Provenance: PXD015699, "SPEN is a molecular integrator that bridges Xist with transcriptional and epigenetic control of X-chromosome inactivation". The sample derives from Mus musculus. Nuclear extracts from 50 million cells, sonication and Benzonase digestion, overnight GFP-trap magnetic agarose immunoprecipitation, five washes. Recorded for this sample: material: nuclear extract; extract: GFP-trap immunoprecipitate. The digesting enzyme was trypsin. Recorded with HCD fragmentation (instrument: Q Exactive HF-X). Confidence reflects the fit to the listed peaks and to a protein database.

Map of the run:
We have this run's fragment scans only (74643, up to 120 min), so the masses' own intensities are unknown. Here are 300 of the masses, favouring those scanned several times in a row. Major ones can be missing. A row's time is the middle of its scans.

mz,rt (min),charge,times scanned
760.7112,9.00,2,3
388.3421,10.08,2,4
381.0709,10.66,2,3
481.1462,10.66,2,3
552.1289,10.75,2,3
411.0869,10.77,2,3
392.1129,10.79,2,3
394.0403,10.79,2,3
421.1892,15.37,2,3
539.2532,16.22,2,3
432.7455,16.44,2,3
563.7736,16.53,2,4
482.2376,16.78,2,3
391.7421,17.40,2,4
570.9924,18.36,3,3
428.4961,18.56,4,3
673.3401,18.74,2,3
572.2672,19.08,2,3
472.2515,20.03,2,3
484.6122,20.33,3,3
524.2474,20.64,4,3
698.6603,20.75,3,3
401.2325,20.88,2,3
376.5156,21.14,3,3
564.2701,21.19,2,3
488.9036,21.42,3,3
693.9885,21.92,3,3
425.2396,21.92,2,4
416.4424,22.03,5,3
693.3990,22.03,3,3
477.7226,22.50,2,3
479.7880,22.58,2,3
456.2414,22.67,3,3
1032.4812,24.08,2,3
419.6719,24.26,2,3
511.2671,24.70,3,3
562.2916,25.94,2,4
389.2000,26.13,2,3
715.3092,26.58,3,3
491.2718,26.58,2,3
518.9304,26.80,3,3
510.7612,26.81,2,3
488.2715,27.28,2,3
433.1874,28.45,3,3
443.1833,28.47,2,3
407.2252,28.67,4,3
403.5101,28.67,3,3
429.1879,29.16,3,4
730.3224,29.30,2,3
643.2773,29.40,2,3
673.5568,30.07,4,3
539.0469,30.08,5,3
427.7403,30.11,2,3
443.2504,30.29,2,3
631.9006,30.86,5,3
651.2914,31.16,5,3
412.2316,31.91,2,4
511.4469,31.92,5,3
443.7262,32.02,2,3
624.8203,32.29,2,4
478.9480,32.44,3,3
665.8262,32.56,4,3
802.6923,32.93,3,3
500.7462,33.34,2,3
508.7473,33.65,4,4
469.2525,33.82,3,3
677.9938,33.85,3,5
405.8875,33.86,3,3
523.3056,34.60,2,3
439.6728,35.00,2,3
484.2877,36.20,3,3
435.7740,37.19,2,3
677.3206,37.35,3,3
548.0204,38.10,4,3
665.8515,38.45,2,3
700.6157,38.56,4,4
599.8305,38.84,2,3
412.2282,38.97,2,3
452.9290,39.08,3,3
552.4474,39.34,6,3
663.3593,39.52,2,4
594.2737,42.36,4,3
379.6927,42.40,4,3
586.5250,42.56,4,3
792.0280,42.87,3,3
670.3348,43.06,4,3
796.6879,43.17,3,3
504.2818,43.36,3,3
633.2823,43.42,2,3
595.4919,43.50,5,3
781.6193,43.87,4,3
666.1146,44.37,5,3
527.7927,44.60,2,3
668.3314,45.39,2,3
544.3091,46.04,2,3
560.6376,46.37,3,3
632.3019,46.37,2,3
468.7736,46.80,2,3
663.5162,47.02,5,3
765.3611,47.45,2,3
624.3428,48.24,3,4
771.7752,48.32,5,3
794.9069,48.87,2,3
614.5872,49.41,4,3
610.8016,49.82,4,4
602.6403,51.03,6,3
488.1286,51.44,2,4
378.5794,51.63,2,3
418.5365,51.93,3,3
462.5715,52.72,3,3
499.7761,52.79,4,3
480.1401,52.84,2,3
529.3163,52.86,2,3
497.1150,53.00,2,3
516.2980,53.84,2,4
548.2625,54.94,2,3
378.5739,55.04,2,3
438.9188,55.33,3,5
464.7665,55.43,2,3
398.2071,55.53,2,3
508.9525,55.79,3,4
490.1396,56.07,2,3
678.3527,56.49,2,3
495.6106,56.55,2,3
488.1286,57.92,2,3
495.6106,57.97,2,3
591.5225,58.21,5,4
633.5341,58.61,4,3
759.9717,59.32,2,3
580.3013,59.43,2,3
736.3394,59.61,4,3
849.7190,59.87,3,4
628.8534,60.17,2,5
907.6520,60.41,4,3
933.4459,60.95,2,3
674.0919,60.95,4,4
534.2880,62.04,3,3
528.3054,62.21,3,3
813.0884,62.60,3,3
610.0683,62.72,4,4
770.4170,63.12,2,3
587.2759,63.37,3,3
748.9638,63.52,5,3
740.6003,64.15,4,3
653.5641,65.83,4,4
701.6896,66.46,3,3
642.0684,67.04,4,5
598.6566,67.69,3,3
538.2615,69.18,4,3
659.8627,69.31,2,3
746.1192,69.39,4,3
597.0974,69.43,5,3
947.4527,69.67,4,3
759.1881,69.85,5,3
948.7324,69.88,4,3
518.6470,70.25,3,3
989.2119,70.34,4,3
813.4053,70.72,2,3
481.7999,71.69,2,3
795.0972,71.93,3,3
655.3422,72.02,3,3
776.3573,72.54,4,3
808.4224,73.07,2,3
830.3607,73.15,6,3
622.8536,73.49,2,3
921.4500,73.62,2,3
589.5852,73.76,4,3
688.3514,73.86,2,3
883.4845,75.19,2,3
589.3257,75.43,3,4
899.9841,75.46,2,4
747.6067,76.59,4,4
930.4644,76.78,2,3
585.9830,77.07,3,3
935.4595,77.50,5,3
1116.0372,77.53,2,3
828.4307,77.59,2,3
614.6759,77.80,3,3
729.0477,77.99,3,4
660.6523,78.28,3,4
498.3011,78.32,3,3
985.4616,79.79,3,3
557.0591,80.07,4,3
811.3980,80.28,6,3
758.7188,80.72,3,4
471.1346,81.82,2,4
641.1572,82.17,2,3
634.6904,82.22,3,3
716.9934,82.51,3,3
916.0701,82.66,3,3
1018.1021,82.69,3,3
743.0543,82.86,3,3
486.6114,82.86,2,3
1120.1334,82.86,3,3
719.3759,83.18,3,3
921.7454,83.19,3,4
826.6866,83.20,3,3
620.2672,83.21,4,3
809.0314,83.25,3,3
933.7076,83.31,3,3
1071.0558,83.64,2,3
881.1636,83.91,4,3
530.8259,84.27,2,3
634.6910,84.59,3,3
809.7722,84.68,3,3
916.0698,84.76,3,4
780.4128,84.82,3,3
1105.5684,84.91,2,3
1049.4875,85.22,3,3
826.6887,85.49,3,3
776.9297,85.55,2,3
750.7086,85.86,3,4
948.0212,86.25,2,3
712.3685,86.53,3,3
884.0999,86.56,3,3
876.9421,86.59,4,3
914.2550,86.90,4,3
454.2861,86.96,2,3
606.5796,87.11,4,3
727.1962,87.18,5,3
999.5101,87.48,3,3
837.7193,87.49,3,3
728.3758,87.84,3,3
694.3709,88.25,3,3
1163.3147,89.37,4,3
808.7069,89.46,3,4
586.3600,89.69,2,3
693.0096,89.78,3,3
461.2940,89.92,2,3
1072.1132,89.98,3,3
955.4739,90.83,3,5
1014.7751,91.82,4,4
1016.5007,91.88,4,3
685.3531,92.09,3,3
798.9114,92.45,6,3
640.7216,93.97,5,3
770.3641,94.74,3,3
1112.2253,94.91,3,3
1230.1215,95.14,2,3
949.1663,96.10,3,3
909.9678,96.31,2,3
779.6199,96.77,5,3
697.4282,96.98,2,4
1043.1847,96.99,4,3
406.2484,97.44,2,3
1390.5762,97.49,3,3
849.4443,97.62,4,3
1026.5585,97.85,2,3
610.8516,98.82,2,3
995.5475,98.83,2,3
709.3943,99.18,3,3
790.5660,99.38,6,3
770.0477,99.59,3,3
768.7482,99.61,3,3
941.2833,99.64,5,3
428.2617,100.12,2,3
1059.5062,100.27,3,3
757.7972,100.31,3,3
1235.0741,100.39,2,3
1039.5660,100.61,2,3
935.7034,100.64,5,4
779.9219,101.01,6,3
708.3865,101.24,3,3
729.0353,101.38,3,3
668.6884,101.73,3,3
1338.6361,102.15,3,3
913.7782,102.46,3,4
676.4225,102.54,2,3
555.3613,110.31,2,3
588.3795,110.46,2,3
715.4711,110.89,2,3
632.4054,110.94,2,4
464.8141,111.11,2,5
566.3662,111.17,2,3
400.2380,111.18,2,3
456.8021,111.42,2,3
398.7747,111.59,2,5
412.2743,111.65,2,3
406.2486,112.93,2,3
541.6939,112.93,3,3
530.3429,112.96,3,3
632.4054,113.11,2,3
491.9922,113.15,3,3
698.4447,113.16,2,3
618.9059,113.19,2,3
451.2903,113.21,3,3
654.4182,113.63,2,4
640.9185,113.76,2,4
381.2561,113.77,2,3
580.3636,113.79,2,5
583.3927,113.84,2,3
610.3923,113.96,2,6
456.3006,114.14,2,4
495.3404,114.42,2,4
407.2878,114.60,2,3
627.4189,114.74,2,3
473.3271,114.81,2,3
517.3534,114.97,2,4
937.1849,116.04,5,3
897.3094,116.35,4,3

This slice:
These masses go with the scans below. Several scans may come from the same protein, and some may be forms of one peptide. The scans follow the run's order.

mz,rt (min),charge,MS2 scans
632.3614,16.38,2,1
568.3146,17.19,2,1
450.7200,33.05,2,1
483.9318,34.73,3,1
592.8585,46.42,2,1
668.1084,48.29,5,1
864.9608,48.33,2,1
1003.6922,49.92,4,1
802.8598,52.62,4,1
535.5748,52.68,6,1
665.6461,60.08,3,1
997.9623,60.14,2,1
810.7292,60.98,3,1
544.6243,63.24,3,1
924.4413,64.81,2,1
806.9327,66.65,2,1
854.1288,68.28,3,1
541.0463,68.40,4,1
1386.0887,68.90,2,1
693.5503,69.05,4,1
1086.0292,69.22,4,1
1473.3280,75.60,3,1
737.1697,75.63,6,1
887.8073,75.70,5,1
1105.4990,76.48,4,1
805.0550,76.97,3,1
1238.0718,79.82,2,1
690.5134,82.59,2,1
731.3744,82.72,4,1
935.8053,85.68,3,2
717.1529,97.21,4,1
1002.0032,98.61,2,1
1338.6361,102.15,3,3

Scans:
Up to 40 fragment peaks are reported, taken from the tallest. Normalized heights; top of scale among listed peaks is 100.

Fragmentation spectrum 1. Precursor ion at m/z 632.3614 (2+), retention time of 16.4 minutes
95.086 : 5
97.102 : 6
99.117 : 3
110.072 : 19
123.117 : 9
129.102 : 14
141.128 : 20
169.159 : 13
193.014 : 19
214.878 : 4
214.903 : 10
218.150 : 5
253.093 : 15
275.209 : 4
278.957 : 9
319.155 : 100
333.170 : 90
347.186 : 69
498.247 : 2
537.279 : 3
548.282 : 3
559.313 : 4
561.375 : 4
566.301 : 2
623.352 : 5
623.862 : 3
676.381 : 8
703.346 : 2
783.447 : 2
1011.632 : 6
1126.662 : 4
Labelled peaks:
ion	m/z
y2 +KK	275.209
y5 +GTK	561.375
y9	1011.632
y10 +D	1126.662
b2 +HD	253.093
b5 +SLL	566.301
b6 +H	703.346
b10^2	559.313
y1-18	129.102
b5-18	548.282
prec-18^2	623.352
immonium H	110.072
Proposed peptide: HDSLLHGTKKK - 90%
Protein: DNA replication licensing factor MCM3 (Mcm3, P25206)

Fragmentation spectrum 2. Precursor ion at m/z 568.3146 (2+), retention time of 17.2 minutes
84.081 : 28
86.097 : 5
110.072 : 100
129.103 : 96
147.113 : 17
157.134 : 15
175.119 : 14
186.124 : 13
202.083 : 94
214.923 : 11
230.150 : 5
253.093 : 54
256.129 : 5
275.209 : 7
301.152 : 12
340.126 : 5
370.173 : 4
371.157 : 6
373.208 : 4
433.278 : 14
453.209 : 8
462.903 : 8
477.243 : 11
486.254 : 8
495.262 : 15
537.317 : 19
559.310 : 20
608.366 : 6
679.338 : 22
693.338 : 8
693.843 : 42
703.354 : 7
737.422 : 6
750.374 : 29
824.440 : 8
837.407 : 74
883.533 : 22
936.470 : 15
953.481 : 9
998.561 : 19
Against scan 1, this peptide measures about 128.09 Da lighter. The peaks in common include that scan's b2, b6 and y2. Shifted by that mass, divided by the ion's charge: scan 1's b10^2 to 495.262 (b9^2 here), y5 to 433.278 (y4 here), y9 to 883.533 (y8 here), y10 to 998.561 (y9 here).
Labelled peaks:
ion	m/z
y1 +K	147.113
y2 +K	275.209
y4 +GT	433.278
y8	883.533
y9 +D	998.561
b2 +HD	253.093
b3 +S	340.126
b4 +L	453.209
b6 +LH	703.354
b9^2 +GTK	495.262
y1-18	129.103
b9-18^2	486.254
prec-18^2	559.310
immonium K-17	84.081
immonium L/I	86.097
immonium H	110.072
Proposed peptide: HDSLLHGTKK - 99%
Protein: DNA replication licensing factor MCM3 (Mcm3, P25206)
Likely also present: SNVSATTQSSR, 2+, precursor 569.28. Ions: y1 175.119, b2 202.083, b3 301.152, y4 477.243, y6 679.338, y7 750.374, y8 837.407, y9 936.470

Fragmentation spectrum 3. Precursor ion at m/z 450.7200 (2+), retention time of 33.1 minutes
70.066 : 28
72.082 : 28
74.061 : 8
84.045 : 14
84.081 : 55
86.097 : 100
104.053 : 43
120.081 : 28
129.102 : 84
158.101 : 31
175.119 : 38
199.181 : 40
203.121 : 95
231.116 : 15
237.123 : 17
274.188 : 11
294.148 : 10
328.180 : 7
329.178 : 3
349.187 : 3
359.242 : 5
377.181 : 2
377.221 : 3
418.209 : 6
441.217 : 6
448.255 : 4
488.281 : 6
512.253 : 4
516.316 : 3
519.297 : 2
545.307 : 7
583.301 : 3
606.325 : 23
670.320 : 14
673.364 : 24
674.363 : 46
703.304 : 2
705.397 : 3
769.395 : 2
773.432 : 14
Labelled peaks:
ion	m/z
y2 +M[+15.9949]K	294.148
y3 +F	441.217
y4 +A	512.253
y6 +SA	670.320
y7 +V	769.395
b2 +MV	231.116
y1-18	129.102
y3-64	377.221
y4-64	448.255
y6-64	606.325
y7-64	705.397
a2	203.121
internal SAAF	377.181
immonium V	72.082
immonium K-17	84.081
immonium M	104.053
immonium F	120.081
Proposed peptide: MVSAAFM[+15.9949]K - 99%
Protein: DNA replication licensing factor MCM3 (Mcm3, P25206)

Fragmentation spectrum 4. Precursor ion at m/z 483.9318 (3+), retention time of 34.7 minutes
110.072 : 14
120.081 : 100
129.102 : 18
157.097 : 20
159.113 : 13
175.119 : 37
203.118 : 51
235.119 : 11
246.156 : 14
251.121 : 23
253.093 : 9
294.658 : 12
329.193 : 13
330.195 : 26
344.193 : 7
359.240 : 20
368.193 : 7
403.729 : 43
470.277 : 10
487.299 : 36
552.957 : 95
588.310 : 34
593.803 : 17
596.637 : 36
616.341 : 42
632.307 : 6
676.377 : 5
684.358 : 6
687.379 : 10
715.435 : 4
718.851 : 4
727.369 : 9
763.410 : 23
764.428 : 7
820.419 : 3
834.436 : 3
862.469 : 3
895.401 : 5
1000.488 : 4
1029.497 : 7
Labelled peaks:
ion	m/z
y1 +R	175.119
y2 +A	246.156
y3 +L	359.240
y4 +Q	487.299
y5 +E	616.341
y6 +F	763.410
b5	588.310
b5^2	294.658
b6 +V	687.379
b6^2	344.193
y4-17	470.277
immonium F	120.081
Proposed peptide: TRSKDVFEQLAR - 99%
Protein: DNA replication licensing factor MCM3 (Mcm3, P25206)

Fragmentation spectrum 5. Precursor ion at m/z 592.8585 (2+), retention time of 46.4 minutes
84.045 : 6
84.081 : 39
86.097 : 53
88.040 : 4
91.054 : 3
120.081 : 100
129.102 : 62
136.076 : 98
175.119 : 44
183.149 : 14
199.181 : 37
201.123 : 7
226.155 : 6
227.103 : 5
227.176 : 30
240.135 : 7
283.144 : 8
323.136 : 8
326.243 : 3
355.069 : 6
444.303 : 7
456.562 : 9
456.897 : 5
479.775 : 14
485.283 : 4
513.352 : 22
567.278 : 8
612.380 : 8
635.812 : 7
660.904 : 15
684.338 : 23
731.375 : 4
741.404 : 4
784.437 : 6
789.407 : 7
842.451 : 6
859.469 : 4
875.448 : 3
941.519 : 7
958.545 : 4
Labelled peaks:
ion	m/z
y1 +R	175.119
y3 +LR	444.303
y7	859.469
y8 +V	958.545
y8^2	479.775
b2 +LI	227.176
b3 +V	326.243
b7	741.404
y7-17	842.451
y8-17	941.519
a2	199.181
immonium L/I	86.097
immonium D	88.040
Proposed peptide: LIVSVNDLRR - 90%
Protein: DNA replication licensing factor MCM3 (Mcm3, P25206)

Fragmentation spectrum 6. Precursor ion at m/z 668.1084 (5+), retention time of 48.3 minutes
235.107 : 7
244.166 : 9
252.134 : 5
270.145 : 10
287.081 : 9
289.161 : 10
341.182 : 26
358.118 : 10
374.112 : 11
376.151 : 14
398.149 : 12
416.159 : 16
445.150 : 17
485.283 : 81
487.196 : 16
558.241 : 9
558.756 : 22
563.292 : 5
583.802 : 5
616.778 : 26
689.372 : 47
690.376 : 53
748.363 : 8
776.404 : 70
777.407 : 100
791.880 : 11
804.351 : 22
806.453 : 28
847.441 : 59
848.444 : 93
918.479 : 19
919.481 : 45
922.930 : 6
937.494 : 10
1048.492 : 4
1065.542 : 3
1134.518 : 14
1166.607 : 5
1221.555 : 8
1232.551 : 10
Labelled peaks:
ion	m/z
y2 +PK	244.166
y7	806.453
y8 +M	937.494
y9 +Q	1065.542
y10 +T	1166.607
y10^2	583.802
y13^2 +EAE	748.363
y14^2 +S	791.880
y16^2 +DF	922.930
b6^2	341.182
b11	1232.551
b11^2	616.778
b14^2 +PYD	804.351
y8-18	919.481
internal YDP	376.151
internal PQVHT	563.292
Proposed peptide: KTHAKDGESYDPYDFSEAETQMPQVHTPK - 90%
Protein: DNA replication licensing factor MCM3 (Mcm3, P25206)

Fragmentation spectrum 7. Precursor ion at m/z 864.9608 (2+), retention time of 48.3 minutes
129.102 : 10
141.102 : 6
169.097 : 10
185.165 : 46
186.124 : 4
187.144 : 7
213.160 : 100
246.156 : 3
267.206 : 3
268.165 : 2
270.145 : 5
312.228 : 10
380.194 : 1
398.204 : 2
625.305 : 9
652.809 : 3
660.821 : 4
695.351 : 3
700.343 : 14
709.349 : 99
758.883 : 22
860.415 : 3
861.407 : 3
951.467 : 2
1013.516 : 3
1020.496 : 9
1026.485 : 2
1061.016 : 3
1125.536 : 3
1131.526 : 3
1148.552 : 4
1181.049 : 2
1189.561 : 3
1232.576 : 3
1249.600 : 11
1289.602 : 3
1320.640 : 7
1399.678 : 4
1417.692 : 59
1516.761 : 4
Labelled peaks: nothing assigned
Proposed peptide: no peptide assigned

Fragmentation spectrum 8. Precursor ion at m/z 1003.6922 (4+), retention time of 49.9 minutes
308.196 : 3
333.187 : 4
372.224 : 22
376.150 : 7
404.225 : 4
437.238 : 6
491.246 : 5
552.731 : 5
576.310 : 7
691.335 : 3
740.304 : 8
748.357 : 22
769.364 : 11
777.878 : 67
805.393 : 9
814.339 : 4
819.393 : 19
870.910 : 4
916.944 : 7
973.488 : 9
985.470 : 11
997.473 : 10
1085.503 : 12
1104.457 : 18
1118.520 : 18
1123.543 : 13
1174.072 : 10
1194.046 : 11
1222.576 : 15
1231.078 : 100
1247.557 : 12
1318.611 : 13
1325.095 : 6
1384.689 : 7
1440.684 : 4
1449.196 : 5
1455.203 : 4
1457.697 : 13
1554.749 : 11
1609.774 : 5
Labelled peaks:
ion	m/z
y4	491.246
y14	1609.774
y14^2	805.393
y15^2 +M	870.910
y17^2 +TQ	985.470
y19^2 +AE	1085.503
b10	1104.457
b10^2	552.731
b13^2 +PYD	740.304
y13-17^2	748.357
internal YDP	376.150
Proposed peptide: THAKDGESYDPYDFSEAETQMPQVHTPKTDDSQEK - 60%
Protein: DNA replication licensing factor MCM3 (Mcm3, P25206), if the peptide is right

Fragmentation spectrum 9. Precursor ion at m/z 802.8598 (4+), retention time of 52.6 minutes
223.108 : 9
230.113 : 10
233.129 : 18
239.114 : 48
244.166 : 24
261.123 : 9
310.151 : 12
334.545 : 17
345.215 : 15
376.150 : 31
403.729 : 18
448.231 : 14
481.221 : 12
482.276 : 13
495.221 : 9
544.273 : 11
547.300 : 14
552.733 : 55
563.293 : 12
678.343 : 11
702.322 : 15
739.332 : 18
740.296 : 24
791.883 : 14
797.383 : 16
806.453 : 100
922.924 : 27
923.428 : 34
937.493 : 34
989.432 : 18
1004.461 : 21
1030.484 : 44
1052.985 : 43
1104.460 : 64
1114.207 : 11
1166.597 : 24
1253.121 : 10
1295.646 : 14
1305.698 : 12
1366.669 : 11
Compared with scan 6, this peptide measures about 128.10 Da lighter. Recurring here: scan 6's y2, y7, y8, y10, y14^2 and y16^2. Shifted by that mass, divided by the ion's charge: that scan's b11 to 1104.460 (b10 here), b11^2 to 552.733 (b10^2 here).
Labelled peaks:
ion	m/z
y2 +PK	244.166
y3 +T	345.215
y4 +H	482.276
y7 +PQV	806.453
y7^2	403.729
y8 +M	937.493
y10 +TQ	1166.597
y11 +E	1295.646
y12 +A	1366.669
y14^2 +SE	791.883
y16^2 +DF	922.924
y17^2 +Y	1004.461
y18^2 +P	1052.985
y18^3	702.322
b2 +TH	239.114
b3 +A	310.151
b7	739.332
b9 +SY	989.432
b9^2	495.221
b10 +D	1104.460
b10^2	552.733
y4-17^2	233.129
internal TQ	230.113
internal PY	261.123
internal YDP	376.150
internal PQVHT	563.293
y16^2+i	923.428
Proposed peptide: THAKDGESYDPYDFSEAETQMPQVHTPK - 99%
Protein: DNA replication licensing factor MCM3 (Mcm3, P25206)

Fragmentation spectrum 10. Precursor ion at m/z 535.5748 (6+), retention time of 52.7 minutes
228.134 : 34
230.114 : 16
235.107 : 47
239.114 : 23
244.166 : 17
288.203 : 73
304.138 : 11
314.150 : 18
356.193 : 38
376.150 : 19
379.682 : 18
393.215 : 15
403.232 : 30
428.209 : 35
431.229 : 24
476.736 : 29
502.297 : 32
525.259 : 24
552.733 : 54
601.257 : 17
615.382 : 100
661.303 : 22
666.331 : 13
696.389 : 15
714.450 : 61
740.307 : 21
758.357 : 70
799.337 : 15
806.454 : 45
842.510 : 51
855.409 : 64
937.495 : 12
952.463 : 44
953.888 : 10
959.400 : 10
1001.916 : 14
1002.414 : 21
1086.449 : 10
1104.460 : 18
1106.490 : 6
Same neutral mass as scan 9, at another charge and at about the same time. Shared peaks include scan 9's b2, b10, b10^2, y2, y7 and y8.
Labelled peaks:
ion	m/z
y2 +PK	244.166
y7	806.454
y8 +M	937.495
b2 +TH	239.114
b10	1104.460
b10^2	552.733
b11^2 +P	601.257
b13^2 +YD	740.307
b10-18	1086.449
Proposed peptide: THAKDGESYDPYDFSEAETQMPQVHTPK - 90%
Protein: DNA replication licensing factor MCM3 (Mcm3, P25206)
Likely also present: LNQVIVDIR, 2+, precursor 535.32. Ions: b2 228.134, y2 288.203, b3 356.193, y3 403.232, y4 502.297, y5 615.382, y6 714.450, y7 842.510

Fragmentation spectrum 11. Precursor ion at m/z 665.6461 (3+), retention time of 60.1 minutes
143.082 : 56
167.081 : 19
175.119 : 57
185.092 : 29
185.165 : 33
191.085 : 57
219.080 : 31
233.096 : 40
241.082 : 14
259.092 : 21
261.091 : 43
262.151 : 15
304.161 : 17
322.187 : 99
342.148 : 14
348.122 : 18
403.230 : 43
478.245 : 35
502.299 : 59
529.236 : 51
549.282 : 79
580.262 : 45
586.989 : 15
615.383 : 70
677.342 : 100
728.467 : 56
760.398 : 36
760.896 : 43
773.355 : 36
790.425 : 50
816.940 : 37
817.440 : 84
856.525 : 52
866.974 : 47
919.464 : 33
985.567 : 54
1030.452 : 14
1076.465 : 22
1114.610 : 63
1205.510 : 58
Labelled peaks:
ion	m/z
y1 +R	175.119
y2 +S	262.151
y4 +CL	478.245
y5 +A	549.282
y6 +Q	677.342
y7 +I	790.425
y8 +E	919.464
b4	529.236
b6 +PF	773.355
b9 +SSE	1076.465
b10 +E	1205.510
Proposed peptide: NREEPFSSEEIQACLSR - 99%
Protein: DNA replication licensing factor MCM3 (Mcm3, P25206)

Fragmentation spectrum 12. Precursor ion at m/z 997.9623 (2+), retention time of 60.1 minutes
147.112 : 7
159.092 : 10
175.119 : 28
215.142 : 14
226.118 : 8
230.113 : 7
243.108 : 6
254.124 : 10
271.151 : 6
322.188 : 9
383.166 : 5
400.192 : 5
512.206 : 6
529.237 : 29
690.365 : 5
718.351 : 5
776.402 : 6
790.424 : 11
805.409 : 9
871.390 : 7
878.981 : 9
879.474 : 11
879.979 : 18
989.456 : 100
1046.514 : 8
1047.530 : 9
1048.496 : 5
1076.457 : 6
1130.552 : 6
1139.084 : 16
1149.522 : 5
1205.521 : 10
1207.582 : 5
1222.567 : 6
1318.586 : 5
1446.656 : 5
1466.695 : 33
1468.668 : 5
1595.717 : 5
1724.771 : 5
The same neutral mass as scan 11, in a different charge state and at about the same time. Recurring here: that scan's b4, b9, b10, y1 and y7.
Labelled peaks:
ion	m/z
y1 +R	175.119
y7	790.424
y9 +EE	1048.496
y11 +SS	1222.567
y13 +PF	1466.695
y14 +E	1595.717
y15 +E	1724.771
b2 +NR	271.151
b3 +E	400.192
b4 +E	529.237
b9	1076.457
b10 +E	1205.521
b11 +I	1318.586
b12 +Q	1446.656
b2-17	254.124
b3-17	383.166
b4-17	512.206
prec-17^2	989.456
Proposed peptide: NREEPFSSEEIQACLSR - 99%
Protein: DNA replication licensing factor MCM3 (Mcm3, P25206)

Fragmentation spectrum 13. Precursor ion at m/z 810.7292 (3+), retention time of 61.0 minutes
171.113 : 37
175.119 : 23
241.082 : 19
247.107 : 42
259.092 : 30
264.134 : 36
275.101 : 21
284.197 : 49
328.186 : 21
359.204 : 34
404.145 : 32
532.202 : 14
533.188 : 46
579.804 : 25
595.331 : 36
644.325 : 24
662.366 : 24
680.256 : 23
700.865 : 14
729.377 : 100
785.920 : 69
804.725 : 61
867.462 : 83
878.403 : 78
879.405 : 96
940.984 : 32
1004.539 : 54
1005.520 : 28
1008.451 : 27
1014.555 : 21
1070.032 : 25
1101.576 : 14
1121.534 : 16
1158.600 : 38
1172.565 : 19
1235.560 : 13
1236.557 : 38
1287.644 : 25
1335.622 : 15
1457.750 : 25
Labelled peaks:
ion	m/z
y1 +R	175.119
y3 +SP	359.204
y5 +HV	595.331
y9	1014.555
y10 +S	1101.576
y11 +G	1158.600
y11^2	579.804
y12 +E	1287.644
y12^2	644.325
y13^2 +L	700.865
y14 +G	1457.750
y14^2	729.377
y15^2 +I	785.920
y17^2 +FY	940.984
y19^2 +EE	1070.032
b2-17	275.101
b3-17	404.145
b4-18	532.202
b4-17	533.188
b5-17	680.256
a2	264.134
prec-18^3	804.725
internal IG	171.113
internal EE-18	241.082
internal EE	259.092
internal IGL	284.197
Proposed peptide: QYEEFYIGLEGSFGSKHVSPR - 99%
Protein: DNA replication licensing factor MCM3 (Mcm3, P25206)

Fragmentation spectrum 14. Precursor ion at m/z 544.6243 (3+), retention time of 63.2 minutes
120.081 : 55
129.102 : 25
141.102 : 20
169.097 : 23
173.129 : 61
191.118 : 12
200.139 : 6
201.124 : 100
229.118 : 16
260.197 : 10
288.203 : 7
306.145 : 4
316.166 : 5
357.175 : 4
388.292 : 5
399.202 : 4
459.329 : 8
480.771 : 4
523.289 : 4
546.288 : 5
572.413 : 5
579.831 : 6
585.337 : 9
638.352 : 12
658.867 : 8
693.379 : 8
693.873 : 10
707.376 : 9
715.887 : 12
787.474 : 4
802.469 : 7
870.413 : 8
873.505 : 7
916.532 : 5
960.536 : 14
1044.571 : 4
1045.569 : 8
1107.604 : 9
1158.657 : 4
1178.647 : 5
Labelled peaks:
ion	m/z
y2 +IK	260.197
y3 +K	388.292
y4 +A	459.329
y5 +I	572.413
y7 +DD	802.469
y8 +A	873.505
y9 +S	960.536
y9^2	480.771
y10 +F	1107.604
y11 +A	1178.647
y12^2 +P	638.352
b2 +DI	229.118
b3 +Q	357.175
y1-18	129.102
y13-18^2	693.379
y13-17^2	693.873
a2	201.124
internal PA-28	141.102
internal PA	169.097
internal AK	200.139
internal AFS	306.145
internal PAF	316.166
immonium F	120.081
Proposed peptide: DIQPAFSADDIAKIK - 99%
Protein: DNA replication licensing factor MCM3 (Mcm3, P25206)

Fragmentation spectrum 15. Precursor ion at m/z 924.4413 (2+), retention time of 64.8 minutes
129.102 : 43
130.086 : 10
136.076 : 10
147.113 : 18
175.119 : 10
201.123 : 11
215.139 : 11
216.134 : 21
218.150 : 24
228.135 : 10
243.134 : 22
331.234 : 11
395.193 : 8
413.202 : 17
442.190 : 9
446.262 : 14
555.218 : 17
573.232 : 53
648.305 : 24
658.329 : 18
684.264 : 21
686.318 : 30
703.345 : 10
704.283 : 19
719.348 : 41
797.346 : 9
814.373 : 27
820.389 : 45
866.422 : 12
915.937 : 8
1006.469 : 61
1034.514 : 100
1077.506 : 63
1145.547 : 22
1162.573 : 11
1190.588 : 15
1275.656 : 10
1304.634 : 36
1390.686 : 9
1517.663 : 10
Labelled peaks:
ion	m/z
y1 +K	147.113
y2 +A	218.150
y3 +I	331.234
y4 +D	446.262
y8	866.422
y10 +PA	1034.514
y11 +Q	1162.573
y12 +I	1275.656
y13 +D	1390.686
b5	573.232
b6 +I	686.318
b7 +Q	814.373
b14	1517.663
y1-18	129.102
y1-17	130.086
y2-17	201.123
y11-17	1145.547
b5-18	555.218
b7-17	797.346
prec-17^2	915.937
internal SK	216.134
Proposed peptide: [-17.0265]-QMSKDIQPAFSADDIAK - 90%
Protein: DNA replication licensing factor MCM3 (Mcm3, P25206)

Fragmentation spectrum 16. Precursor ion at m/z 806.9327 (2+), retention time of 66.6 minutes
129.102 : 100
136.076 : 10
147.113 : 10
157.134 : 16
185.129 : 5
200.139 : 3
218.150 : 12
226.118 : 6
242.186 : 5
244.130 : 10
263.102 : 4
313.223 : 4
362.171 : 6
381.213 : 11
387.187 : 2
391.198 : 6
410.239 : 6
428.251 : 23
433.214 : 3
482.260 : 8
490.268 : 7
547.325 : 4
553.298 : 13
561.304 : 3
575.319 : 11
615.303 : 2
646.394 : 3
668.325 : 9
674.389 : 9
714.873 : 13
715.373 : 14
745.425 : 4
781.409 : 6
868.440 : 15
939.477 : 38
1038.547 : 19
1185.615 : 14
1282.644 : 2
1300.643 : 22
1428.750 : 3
Labelled peaks:
ion	m/z
y1 +K	147.113
y2 +A	218.150
y3 +Y	381.213
y4 +T	482.260
y5 +A	553.298
y6 +D	668.325
y7 +I	781.409
y8 +S	868.440
y9 +A	939.477
y10 +V	1038.547
y11 +F	1185.615
y12 +D	1300.643
y13 +K	1428.750
y13^2	714.873
b2 +AL	185.129
b3 +K	313.223
b4 +D	428.251
b5 +F	575.319
b6 +V	674.389
b7 +A	745.425
y1-18	129.102
y2-18	200.139
y12-18	1282.644
b4-18	410.239
a2	157.134
a5	547.325
a6	646.394
internal LK	242.186
internal KD	244.130
internal DF	263.102
internal DFV	362.171
internal ASID	387.187
internal KDF	391.198
internal KDFV	490.268
immonium Y	136.076
y13^2+i	715.373
Proposed peptide: ALKDFVASIDATYAK - 99%
Protein: DNA replication licensing factor MCM3 (Mcm3, P25206)

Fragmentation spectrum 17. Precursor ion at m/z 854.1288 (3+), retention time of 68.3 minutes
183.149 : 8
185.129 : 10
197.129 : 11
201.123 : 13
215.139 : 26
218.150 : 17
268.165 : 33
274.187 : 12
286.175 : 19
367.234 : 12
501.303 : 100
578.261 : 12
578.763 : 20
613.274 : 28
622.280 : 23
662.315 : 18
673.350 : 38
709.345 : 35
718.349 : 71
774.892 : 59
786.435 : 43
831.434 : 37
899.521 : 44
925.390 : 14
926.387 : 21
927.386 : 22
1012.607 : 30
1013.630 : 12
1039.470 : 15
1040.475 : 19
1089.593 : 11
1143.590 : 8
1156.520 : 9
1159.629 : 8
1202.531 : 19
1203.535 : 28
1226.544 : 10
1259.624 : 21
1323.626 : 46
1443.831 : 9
Labelled peaks:
ion	m/z
y2 +AK	218.150
y5 +PSV	501.303
y7 +GD	673.350
y8 +I	786.435
y9 +L	899.521
y10 +L	1012.607
y22^2	1159.629
b13^2	718.349
b14^2 +I	774.892
b15^2 +L	831.434
y2-17	201.123
b13-18^2	709.345
a2	215.139
Proposed peptide: ELENGSHIRGDINILLIGDPSVAK - 90%
Protein: DNA replication licensing factor MCM3 (Mcm3, P25206)

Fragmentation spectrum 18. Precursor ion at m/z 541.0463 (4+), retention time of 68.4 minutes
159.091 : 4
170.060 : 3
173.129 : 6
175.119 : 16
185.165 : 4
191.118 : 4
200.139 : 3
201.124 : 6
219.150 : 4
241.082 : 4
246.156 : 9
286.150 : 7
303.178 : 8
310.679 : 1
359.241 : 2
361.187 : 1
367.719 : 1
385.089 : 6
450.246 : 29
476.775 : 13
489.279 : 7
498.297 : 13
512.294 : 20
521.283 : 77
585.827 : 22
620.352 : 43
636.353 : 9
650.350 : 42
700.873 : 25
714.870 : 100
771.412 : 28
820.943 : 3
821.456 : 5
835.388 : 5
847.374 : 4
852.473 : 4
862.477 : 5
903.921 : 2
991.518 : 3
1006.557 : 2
Labelled peaks:
ion	m/z
y1 +R	175.119
y2 +Q	303.178
y3 +F	450.246
y4 +A	521.283
y5 +V	620.352
y5^2	310.679
y7 +EL	862.477
y8 +E	991.518
b8^2	476.775
b9^2 +A	512.294
b10^2 +F	585.827
b11^2 +E	650.350
b12^2 +E	714.870
b13^2 +L	771.412
b14^2 +V	820.943
y2-17	286.150
b9-17	1006.557
Proposed peptide: RANRLLNNAFEELVAFQR - 99%
Protein: DNA replication licensing factor MCM3 (Mcm3, P25206)

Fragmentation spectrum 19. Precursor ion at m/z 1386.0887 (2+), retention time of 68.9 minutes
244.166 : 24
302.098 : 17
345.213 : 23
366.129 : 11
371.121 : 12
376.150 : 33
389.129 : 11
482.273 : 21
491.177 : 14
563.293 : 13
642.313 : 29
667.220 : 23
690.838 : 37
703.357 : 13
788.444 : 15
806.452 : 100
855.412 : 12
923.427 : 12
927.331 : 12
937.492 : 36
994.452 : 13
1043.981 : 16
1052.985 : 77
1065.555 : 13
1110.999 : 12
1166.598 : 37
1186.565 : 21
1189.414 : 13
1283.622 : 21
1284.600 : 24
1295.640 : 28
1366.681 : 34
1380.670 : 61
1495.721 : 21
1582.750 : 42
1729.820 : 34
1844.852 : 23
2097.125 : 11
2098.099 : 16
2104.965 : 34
Against scan 10, the neutral mass is about 437.24 Da lighter. Shared peaks include that scan's y2, y7 and y8. Shifted by that mass: scan 10's b10 to 667.220 (b6 here).
Labelled peaks:
ion	m/z
y2 +PK	244.166
y3 +T	345.213
y4 +H	482.273
y7 +PQV	806.452
y8 +M	937.492
y9 +Q	1065.555
y10 +T	1166.598
y11 +E	1295.640
y12 +A	1366.681
y13 +E	1495.721
y14 +S	1582.750
y15 +F	1729.820
y16 +D	1844.852
y18 +PY	2104.965
y18^2	1052.985
b3 +DGE	302.098
b4 +S	389.129
b6 +YD	667.220
b8 +PY	927.331
y7-18	788.444
y18-18^2	1043.981
b4-18	371.121
internal SYD	366.129
internal YDP	376.150
internal DPYD	491.177
internal PQVHT	563.293
Proposed peptide: DGESYDPYDFSEAETQMPQVHTPK - 99%
Protein: DNA replication licensing factor MCM3 (Mcm3, P25206)

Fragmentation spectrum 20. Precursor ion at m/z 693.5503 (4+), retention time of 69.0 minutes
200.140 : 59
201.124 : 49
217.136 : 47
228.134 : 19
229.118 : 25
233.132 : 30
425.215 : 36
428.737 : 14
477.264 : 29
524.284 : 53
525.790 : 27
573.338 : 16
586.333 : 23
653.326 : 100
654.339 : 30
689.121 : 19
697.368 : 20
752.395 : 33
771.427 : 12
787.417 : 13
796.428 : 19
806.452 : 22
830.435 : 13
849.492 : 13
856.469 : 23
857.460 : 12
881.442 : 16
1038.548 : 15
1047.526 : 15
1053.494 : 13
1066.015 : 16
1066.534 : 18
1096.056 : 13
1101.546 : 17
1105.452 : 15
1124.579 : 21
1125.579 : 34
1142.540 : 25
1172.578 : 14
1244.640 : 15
Labelled peaks:
ion	m/z
y7	806.452
y9-18	1047.526
y9-18^2	524.284
Proposed peptide: DGESYDPYDFSEAETQMPQVHTPK - 60%
Protein: DNA replication licensing factor MCM3 (Mcm3, P25206), if the peptide is right

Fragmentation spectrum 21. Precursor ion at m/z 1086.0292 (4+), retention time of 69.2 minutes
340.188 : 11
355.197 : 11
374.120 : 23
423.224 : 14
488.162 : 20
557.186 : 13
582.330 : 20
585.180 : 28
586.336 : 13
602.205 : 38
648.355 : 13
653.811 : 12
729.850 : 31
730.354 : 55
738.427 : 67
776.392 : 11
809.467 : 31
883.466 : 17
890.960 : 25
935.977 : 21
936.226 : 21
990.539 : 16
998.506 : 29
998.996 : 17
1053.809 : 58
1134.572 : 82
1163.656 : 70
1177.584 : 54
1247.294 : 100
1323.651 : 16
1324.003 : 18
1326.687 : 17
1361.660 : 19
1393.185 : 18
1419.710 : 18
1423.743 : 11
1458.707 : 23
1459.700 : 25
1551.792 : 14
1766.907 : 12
Labelled peaks:
ion	m/z
y7	738.427
y8 +A	809.467
y11 +PEK	1163.656
y11^2	582.330
y13 +EM	1423.743
y14 +Q	1551.792
y14^2	776.392
y16^2 +TI	883.466
y18^2 +TI	990.539
y33^3	1247.294
b3 +DEE	374.120
b4 +N	488.162
b5 +N	602.205
b25^2	1459.700
b5-17	585.180
internal PLE	340.188
internal PEK	355.197
Proposed peptide: DEENNPLETEYGLSVYKDHQTITIQEMPEKAPAGQLPR - 90%
Protein: DNA replication licensing factor MCM3 (Mcm3, P25206)

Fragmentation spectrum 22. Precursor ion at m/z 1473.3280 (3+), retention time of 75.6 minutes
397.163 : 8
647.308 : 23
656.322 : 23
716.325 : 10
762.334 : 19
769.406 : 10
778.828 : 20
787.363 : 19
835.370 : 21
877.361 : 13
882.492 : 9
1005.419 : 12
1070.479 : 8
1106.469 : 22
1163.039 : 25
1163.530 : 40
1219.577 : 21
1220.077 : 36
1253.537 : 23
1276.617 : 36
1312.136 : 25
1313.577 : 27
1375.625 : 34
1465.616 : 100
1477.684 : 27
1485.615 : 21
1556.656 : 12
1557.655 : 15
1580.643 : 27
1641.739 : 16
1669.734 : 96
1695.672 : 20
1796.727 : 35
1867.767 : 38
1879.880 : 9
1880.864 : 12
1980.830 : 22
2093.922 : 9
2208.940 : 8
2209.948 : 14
Labelled peaks:
ion	m/z
y5	647.308
y6 +D	762.334
y7 +D	877.361
y8 +Q	1005.419
y9 +T	1106.469
y10 +F	1253.537
y12 +PD	1465.616
y13 +D	1580.643
y14 +D	1695.672
y15 +T	1796.727
y16 +A	1867.767
y17 +L	1980.830
y18 +I	2093.922
y19 +D	2208.940
b3 +MHQ	397.163
b5 +YR	716.325
b6 +A	787.363
b9 +PGE	1070.479
b11 +QD	1313.577
b13 +GD	1485.615
b14 +A	1556.656
b14^2	778.828
b15 +L	1669.734
b15^2	835.370
b17 +PL	1879.880
b22^2	1163.039
b23^2 +I	1219.577
a15	1641.739
b23^2+i	1220.077
b14+i	1557.655
y19+i	2209.948
Proposed peptide: MHQYRAPGEQDGDALPLGSSVDILATDDPDFTQDDQQDTR - 99%
Protein: DNA replication licensing factor MCM3 (Mcm3, P25206)

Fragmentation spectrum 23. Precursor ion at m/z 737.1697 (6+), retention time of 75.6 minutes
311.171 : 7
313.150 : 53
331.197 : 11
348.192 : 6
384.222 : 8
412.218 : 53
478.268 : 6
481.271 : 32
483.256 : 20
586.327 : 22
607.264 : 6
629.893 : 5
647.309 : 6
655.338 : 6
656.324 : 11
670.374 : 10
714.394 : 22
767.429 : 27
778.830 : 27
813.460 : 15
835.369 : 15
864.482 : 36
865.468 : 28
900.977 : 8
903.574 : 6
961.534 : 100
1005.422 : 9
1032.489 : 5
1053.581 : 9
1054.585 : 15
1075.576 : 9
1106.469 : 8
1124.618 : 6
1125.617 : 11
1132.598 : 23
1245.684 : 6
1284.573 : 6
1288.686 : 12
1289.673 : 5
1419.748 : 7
Same neutral mass as scan 22, at another charge and at about the same time. The peaks in common include that scan's b14^2, b15^2, y5, y8 and y9.
Labelled peaks:
ion	m/z
y5	647.309
y8 +QDD	1005.422
y9 +T	1106.469
b14^2	778.830
b15^2 +L	835.369
Proposed peptide: MHQYRAPGEQDGDALPLGSSVDILATDDPDFTQDDQQDTR - 60%
Protein: DNA replication licensing factor MCM3 (Mcm3, P25206), if the peptide is right

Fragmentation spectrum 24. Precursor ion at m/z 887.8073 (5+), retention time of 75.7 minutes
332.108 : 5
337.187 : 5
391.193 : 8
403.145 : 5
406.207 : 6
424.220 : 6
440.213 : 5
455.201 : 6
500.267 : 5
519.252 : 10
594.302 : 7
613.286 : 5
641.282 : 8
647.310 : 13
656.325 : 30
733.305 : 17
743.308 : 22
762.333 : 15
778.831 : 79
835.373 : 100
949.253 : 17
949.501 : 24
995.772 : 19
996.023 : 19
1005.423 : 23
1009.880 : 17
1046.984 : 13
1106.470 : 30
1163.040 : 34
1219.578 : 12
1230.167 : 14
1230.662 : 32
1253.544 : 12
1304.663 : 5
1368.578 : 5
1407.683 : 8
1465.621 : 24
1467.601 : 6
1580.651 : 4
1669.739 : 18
Labelled peaks:
ion	m/z
y3 +DTR	391.193
y4 +Q	519.252
y5 +Q	647.310
y6 +D	762.333
y8 +QD	1005.423
y9 +T	1106.470
y10 +F	1253.544
y11 +D	1368.578
y12 +P	1465.621
y13 +D	1580.651
b13^2	743.308
b14^2 +A	778.831
b15 +L	1669.739
b15^2	835.373
b13-18	1467.601
internal TDD	332.108
internal ATDD	403.145
Proposed peptide: MHQYRAPGEQDGDALP[+15.9949]LGSSVDILATDDPDFTQDDQQDTR with an M+1 precursor - 85%
Protein: DNA replication licensing factor MCM3 (Mcm3, P25206)

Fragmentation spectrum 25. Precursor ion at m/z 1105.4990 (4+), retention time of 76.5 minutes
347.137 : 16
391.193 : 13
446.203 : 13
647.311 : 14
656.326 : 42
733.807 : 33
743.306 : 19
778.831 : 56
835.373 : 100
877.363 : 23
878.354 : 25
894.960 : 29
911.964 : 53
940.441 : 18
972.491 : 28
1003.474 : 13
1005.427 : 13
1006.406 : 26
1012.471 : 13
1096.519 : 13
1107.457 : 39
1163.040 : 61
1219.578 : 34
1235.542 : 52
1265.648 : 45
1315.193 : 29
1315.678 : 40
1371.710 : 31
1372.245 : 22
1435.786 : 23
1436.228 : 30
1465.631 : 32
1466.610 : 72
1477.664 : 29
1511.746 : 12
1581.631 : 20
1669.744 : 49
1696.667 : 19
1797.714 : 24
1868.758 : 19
Against scan 22, the neutral mass is about 1.00 Da heavier. Shared peaks include that scan's b14^2, b15, b15^2, b22^2, b23^2, y5 and y7. Shifted by that mass: scan 22's y8 to 1006.406, y9 to 1107.457, y12 to 1466.610, y13 to 1581.631, y14 to 1696.667.
Labelled peaks:
ion	m/z
y3 +DTR	391.193
y5 +QQ	647.311
y7 +DD	877.363
y8 +Q[+0.9840]	1006.406
y9 +T	1107.457
y12 +PDF	1466.610
y12^2	733.807
y13 +D	1581.631
y14 +D	1696.667
y15 +T	1797.714
y16 +A	1868.758
b13^2	743.306
b14^2 +A	778.831
b15 +L	1669.744
b15^2	835.373
b17^2 +PL	940.441
b19^2 +GS	1012.471
b22^2 +SVD	1163.040
b23^2 +I	1219.578
b19-18^2	1003.474
b21-18^2	1096.519
Proposed peptide: MHQYRAPGEQDGDALPLGSSVDILATDDPDFTQ[+0.9840]DDQQDTR - 80%
Protein: DNA replication licensing factor MCM3 (Mcm3, P25206), if the peptide is right

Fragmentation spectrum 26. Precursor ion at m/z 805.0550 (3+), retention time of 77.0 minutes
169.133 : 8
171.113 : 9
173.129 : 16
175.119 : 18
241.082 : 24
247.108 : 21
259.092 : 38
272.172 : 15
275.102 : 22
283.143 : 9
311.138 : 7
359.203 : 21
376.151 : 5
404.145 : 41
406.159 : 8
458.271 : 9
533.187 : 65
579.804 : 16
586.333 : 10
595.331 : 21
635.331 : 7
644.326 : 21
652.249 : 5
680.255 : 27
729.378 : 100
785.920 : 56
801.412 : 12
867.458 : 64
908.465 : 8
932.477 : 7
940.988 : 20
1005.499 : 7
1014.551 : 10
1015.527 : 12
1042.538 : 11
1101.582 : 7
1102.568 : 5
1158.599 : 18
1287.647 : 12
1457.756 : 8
Against scan 13, this peptide measures about 17.02 Da lighter. The peaks in common include scan 13's y11, y11^2, y12, y12^2, y14, y14^2, y15^2 and y17^2.
Labelled peaks:
ion	m/z
y1 +R	175.119
y2 +P	272.172
y3 +S	359.203
y4 +V	458.271
y5 +H	595.331
y9	1014.551
y10 +S	1101.582
y11 +G	1158.599
y11^2	579.804
y12 +E	1287.647
y12^2	644.326
y14 +GL	1457.756
y14^2	729.378
y15^2 +I	785.920
y16^2 +Y	867.458
y17^2 +F	940.988
y18^2 +E	1005.499
b2 +[-17.0265]-QY	275.102
b3 +E	404.145
b4 +E	533.187
b5 +F	680.255
y17-17^2	932.477
a2	247.108
a3	376.151
internal IG	171.113
internal EE-18	241.082
internal EE	259.092
internal FY-28	283.143
internal FY	311.138
internal EEF	406.159
Proposed peptide: [-17.0265]-QYEEFYIGLEGSFGSKHVSPR - 99%
Protein: DNA replication licensing factor MCM3 (Mcm3, P25206)

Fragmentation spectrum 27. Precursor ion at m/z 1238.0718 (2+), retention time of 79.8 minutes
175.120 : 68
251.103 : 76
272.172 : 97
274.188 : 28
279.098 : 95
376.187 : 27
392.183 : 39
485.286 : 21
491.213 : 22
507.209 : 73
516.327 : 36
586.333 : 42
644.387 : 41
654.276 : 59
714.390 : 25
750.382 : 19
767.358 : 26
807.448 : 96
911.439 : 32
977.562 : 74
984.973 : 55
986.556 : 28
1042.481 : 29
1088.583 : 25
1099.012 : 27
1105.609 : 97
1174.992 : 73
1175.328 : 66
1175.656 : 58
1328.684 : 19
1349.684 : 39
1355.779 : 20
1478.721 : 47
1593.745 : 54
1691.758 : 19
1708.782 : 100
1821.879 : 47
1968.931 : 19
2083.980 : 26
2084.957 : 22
Labelled peaks:
ion	m/z
y1 +R	175.120
y2 +V	274.188
y4 +NK	516.327
y5 +Q	644.387
y6 +Y	807.448
y8 +GI	977.562
y9 +Q	1105.609
y11 +ED	1349.684
y12 +E	1478.721
y13 +D	1593.745
y14 +D	1708.782
y15 +L	1821.879
y15^2	911.439
y16 +F	1968.931
y16^2	984.973
y17 +D	2083.980
y17^2	1042.481
y18^2 +L	1099.012
b2 +DY	279.098
b3 +L	392.183
b4 +D	507.209
b5 +F	654.276
b6 +L	767.358
y9-17	1088.583
y14-17	1691.758
a2	251.103
internal LDF	376.187
internal DFLD	491.213
Proposed peptide: DYLDFLDDEEDQGIYQNKVR - 99%
Protein: DNA replication licensing factor MCM3 (Mcm3, P25206)

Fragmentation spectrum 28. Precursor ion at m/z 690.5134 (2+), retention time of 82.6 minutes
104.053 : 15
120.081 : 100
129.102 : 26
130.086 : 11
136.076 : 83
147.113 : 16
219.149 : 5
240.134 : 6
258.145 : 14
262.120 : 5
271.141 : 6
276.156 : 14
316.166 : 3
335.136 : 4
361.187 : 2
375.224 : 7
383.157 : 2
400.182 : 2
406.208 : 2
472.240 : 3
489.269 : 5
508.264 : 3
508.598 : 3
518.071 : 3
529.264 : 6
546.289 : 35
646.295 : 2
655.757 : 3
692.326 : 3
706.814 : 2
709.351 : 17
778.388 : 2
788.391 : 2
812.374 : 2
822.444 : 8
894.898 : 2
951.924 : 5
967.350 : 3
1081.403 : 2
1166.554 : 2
Labelled peaks: nothing assigned
Proposed peptide: unknown

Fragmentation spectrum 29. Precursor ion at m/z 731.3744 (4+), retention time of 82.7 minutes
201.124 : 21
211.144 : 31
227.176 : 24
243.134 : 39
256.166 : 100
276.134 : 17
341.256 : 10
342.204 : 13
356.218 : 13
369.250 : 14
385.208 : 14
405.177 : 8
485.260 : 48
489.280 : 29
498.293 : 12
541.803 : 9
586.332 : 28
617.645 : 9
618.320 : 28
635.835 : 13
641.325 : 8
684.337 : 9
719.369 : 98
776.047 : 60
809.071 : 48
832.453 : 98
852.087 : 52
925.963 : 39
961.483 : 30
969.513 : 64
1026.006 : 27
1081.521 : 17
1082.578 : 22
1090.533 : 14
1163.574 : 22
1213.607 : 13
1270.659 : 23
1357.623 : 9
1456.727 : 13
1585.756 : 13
Labelled peaks:
ion	m/z
y4	489.280
y5 +E	618.320
y6 +T	719.369
y7 +L	832.453
y8 +H	969.513
y8^2	485.260
y9^2 +L	541.803
y11 +GM	1270.659
y11^2	635.835
y16^2	925.963
y16^3	617.645
y17^2 +A	961.483
y17^3	641.325
y18^2 +E	1026.006
y18^3	684.337
y20^2 +FQ	1163.574
y20^3	776.047
y21^3 +V	809.071
y22^3 +E	852.087
b3 +AAL	256.166
b4 +L	369.250
b5 +E	498.293
y19-17^2	1081.521
a4	341.256
internal SI	201.124
internal LL	227.176
internal LE	243.134
internal FQ	276.134
internal LEV	342.204
internal LLE	356.218
internal FQE	405.177
Proposed peptide: AALLEVFQEAHEQSVGMLHLTESINR - 99%
Protein: DNA replication licensing factor MCM3 (Mcm3, P25206)

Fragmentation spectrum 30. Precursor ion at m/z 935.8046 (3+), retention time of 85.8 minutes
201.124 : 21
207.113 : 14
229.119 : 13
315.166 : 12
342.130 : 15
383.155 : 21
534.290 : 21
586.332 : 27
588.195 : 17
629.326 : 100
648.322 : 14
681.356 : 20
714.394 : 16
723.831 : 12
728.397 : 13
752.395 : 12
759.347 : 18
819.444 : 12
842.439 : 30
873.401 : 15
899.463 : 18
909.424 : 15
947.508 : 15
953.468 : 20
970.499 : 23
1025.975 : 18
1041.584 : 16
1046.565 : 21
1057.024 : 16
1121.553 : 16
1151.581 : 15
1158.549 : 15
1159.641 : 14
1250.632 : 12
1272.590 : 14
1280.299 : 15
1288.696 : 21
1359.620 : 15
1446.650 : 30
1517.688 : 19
Labelled peaks:
ion	m/z
y6	819.444
y7 +Q	947.508
y8 +V	1046.565
y9 +L	1159.641
y10 +E	1288.696
b14	1517.688
b14^2	759.347
y19-17^2	1121.553
Proposed peptide: MSKTVDLQDAEEAVELVQYAYFKK - 60%
Protein: DNA replication licensing factor MCM3 (Mcm3, P25206), if the peptide is right

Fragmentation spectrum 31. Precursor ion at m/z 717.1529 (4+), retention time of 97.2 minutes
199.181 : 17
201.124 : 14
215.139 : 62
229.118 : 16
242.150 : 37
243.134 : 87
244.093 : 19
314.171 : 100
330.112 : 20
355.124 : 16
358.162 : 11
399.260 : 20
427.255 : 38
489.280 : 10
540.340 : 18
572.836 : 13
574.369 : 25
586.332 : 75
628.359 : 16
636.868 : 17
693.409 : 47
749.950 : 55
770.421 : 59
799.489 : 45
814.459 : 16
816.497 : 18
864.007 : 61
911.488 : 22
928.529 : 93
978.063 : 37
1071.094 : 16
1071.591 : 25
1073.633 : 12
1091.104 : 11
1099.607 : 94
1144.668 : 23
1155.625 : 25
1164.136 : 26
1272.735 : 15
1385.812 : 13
Labelled peaks:
ion	m/z
y5	574.369
y7 +EL	816.497
y9 +EK	1073.633
y10 +A	1144.668
y10^2	572.836
y11 +Q	1272.735
y11^2	636.868
y12 +L	1385.812
y12^2	693.409
y13^2 +I	749.950
y14^2 +V	799.489
y15^2 +E	864.007
y16^2 +E	928.529
y17^2 +V	978.063
y19^2 +GE	1071.094
y20^2 +G	1099.607
b2 +LE	243.134
b3 +A	314.171
b4 +L	427.255
b5 +L	540.340
b9	911.488
y11-17^2	628.359
a2	215.139
a4	399.260
internal LS	201.124
internal EV	229.118
internal LQ	242.150
internal GGE	244.093
internal EVE	358.162
y19^2+i	1071.591
Proposed peptide: LEALLQGGEVEEVILQAEKELSLARK - 99%
Protein: NADH dehydrogenase [ubiquinone] 1 alpha subcomplex subunit 5 (Ndufa5, Q9CPP6)

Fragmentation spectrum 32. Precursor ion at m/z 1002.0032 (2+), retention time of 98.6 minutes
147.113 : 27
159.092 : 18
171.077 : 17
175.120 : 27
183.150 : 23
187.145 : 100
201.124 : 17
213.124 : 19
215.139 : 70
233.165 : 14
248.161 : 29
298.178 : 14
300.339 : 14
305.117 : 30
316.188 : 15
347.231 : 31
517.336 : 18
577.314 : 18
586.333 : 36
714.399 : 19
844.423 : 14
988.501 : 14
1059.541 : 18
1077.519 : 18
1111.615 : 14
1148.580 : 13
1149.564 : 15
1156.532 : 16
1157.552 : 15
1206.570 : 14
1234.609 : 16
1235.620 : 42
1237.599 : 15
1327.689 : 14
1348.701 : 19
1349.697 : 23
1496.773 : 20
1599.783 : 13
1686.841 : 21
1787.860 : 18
Labelled peaks:
ion	m/z
y1 +K	147.113
y2 +T	248.161
y3 +V	347.231
y5 +GI	517.336
y13	1349.697
y14 +F	1496.773
y15 +C	1599.783
y16 +S	1686.841
y17 +T	1787.860
b2 +TL	215.139
b3 +T	316.188
b3-18	298.178
a2	187.145
internal LS	201.124
Proposed peptide: TLTSCFLSCVVCVEGIVTK with an M+1 precursor - 90%
Protein: DNA replication licensing factor MCM3 (Mcm3, P25206)

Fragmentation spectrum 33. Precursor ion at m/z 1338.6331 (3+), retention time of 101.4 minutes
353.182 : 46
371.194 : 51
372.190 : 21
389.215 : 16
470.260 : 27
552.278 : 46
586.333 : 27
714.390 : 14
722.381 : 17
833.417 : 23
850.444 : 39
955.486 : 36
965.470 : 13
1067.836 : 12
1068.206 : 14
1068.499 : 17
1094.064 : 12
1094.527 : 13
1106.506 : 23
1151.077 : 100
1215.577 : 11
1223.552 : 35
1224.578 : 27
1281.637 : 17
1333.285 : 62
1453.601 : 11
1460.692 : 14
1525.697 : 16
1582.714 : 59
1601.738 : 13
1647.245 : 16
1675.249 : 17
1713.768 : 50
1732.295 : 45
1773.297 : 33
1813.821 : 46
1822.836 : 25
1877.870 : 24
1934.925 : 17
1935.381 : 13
Labelled peaks:
ion	m/z
y3 +QNK	389.215
y4 +Y	552.278
y6 +GI	722.381
y7 +Q	850.444
y8 +D	965.470
y9 +E	1094.527
y10 +E	1223.552
y12 +DD	1453.601
y14 +FL	1713.768
b4	371.194
b5 +V	470.260
b17^2	955.486
b20^2 +YLD	1151.077
b25^2	1460.692
b27^2 +ED	1582.714
b29^2 +QG	1675.249
y3-17	372.190
y7-17	833.417
y30-17^2	1813.821
b4-18	353.182
b21-18^2	1215.577
Proposed peptide: [+42.0106]-AGTVVLDDVELREAQRDYLDFLDDEEDQGIYQNK - 90%
Protein: DNA replication licensing factor MCM3 (Mcm3, P25206)

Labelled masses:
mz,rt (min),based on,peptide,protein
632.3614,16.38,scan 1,HDSLLHGTKKK,Mcm3
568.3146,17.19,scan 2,HDSLLHGTKK,Mcm3
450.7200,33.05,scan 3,MVSAAFM[+15.9949]K,Mcm3
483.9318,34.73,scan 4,TRSKDVFEQLAR,Mcm3
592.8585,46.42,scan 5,LIVSVNDLRR,Mcm3
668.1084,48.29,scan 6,KTHAKDGESYDPYDFSEAETQMPQVHTPK,Mcm3
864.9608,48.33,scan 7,not assigned,-
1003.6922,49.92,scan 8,THAKDGESYDPYDFSEAETQMPQVHTPKTDDSQEK (uncertain),"Mcm3, if the peptide is right"
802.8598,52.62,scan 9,THAKDGESYDPYDFSEAETQMPQVHTPK,Mcm3
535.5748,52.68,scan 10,THAKDGESYDPYDFSEAETQMPQVHTPK,Mcm3
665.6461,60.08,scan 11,NREEPFSSEEIQACLSR,Mcm3
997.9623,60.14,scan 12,NREEPFSSEEIQACLSR,Mcm3
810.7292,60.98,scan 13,QYEEFYIGLEGSFGSKHVSPR,Mcm3
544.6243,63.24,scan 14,DIQPAFSADDIAKIK,Mcm3
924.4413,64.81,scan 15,[-17.0265]-QMSKDIQPAFSADDIAK,Mcm3
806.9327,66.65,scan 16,ALKDFVASIDATYAK,Mcm3
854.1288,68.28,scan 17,ELENGSHIRGDINILLIGDPSVAK,Mcm3
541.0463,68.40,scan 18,RANRLLNNAFEELVAFQR,Mcm3
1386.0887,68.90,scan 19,DGESYDPYDFSEAETQMPQVHTPK,Mcm3
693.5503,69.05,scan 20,DGESYDPYDFSEAETQMPQVHTPK (uncertain),"Mcm3, if the peptide is right"
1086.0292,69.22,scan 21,DEENNPLETEYGLSVYKDHQTITIQEMPEKAPAGQLPR,Mcm3
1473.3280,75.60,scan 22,MHQYRAPGEQDGDALPLGSSVDILATDDPDFTQDDQQDTR,Mcm3
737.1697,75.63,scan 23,MHQYRAPGEQDGDALPLGSSVDILATDDPDFTQDDQQDTR (uncertain),"Mcm3, if the peptide is right"
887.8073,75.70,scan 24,MHQYRAPGEQDGDALP[+15.9949]LGSSVDILATDDPDFTQDDQQDTR with an M+1 precursor,Mcm3
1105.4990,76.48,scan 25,MHQYRAPGEQDGDALPLGSSVDILATDDPDFTQ[+0.9840]DDQQDTR (uncertain),"Mcm3, if the peptide is right"
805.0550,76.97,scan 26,[-17.0265]-QYEEFYIGLEGSFGSKHVSPR,Mcm3
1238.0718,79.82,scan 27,DYLDFLDDEEDQGIYQNKVR,Mcm3
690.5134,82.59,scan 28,not assigned,-
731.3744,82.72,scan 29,AALLEVFQEAHEQSVGMLHLTESINR,Mcm3
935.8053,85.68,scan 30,MSKTVDLQDAEEAVELVQYAYFKK (uncertain),"Mcm3, if the peptide is right"
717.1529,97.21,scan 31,LEALLQGGEVEEVILQAEKELSLARK,Ndufa5
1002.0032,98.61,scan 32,TLTSCFLSCVVCVEGIVTK with an M+1 precursor,Mcm3
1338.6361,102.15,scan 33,[+42.0106]-AGTVVLDDVELREAQRDYLDFLDDEEDQGIYQNK,Mcm3

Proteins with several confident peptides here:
- Scans 1, 2, 3, 4, 5, 6, 9, 10, 11, 12, 13, 14, 15, 16, 17, 18, 19, 21, 22, 24, 26, 27, 29, 32 and 33: 21 peptides of DNA replication licensing factor MCM3 (Mcm3, P25206). These scans cover residues 2-37, 47-56, 61-133, 178-215, 267-285, 290-301, 328-351, 504-543, 548-558, 562-569, 693-721 and 753-795 of its 812 residues. Scans 8, 20, 23, 25 and 30 may belong here too.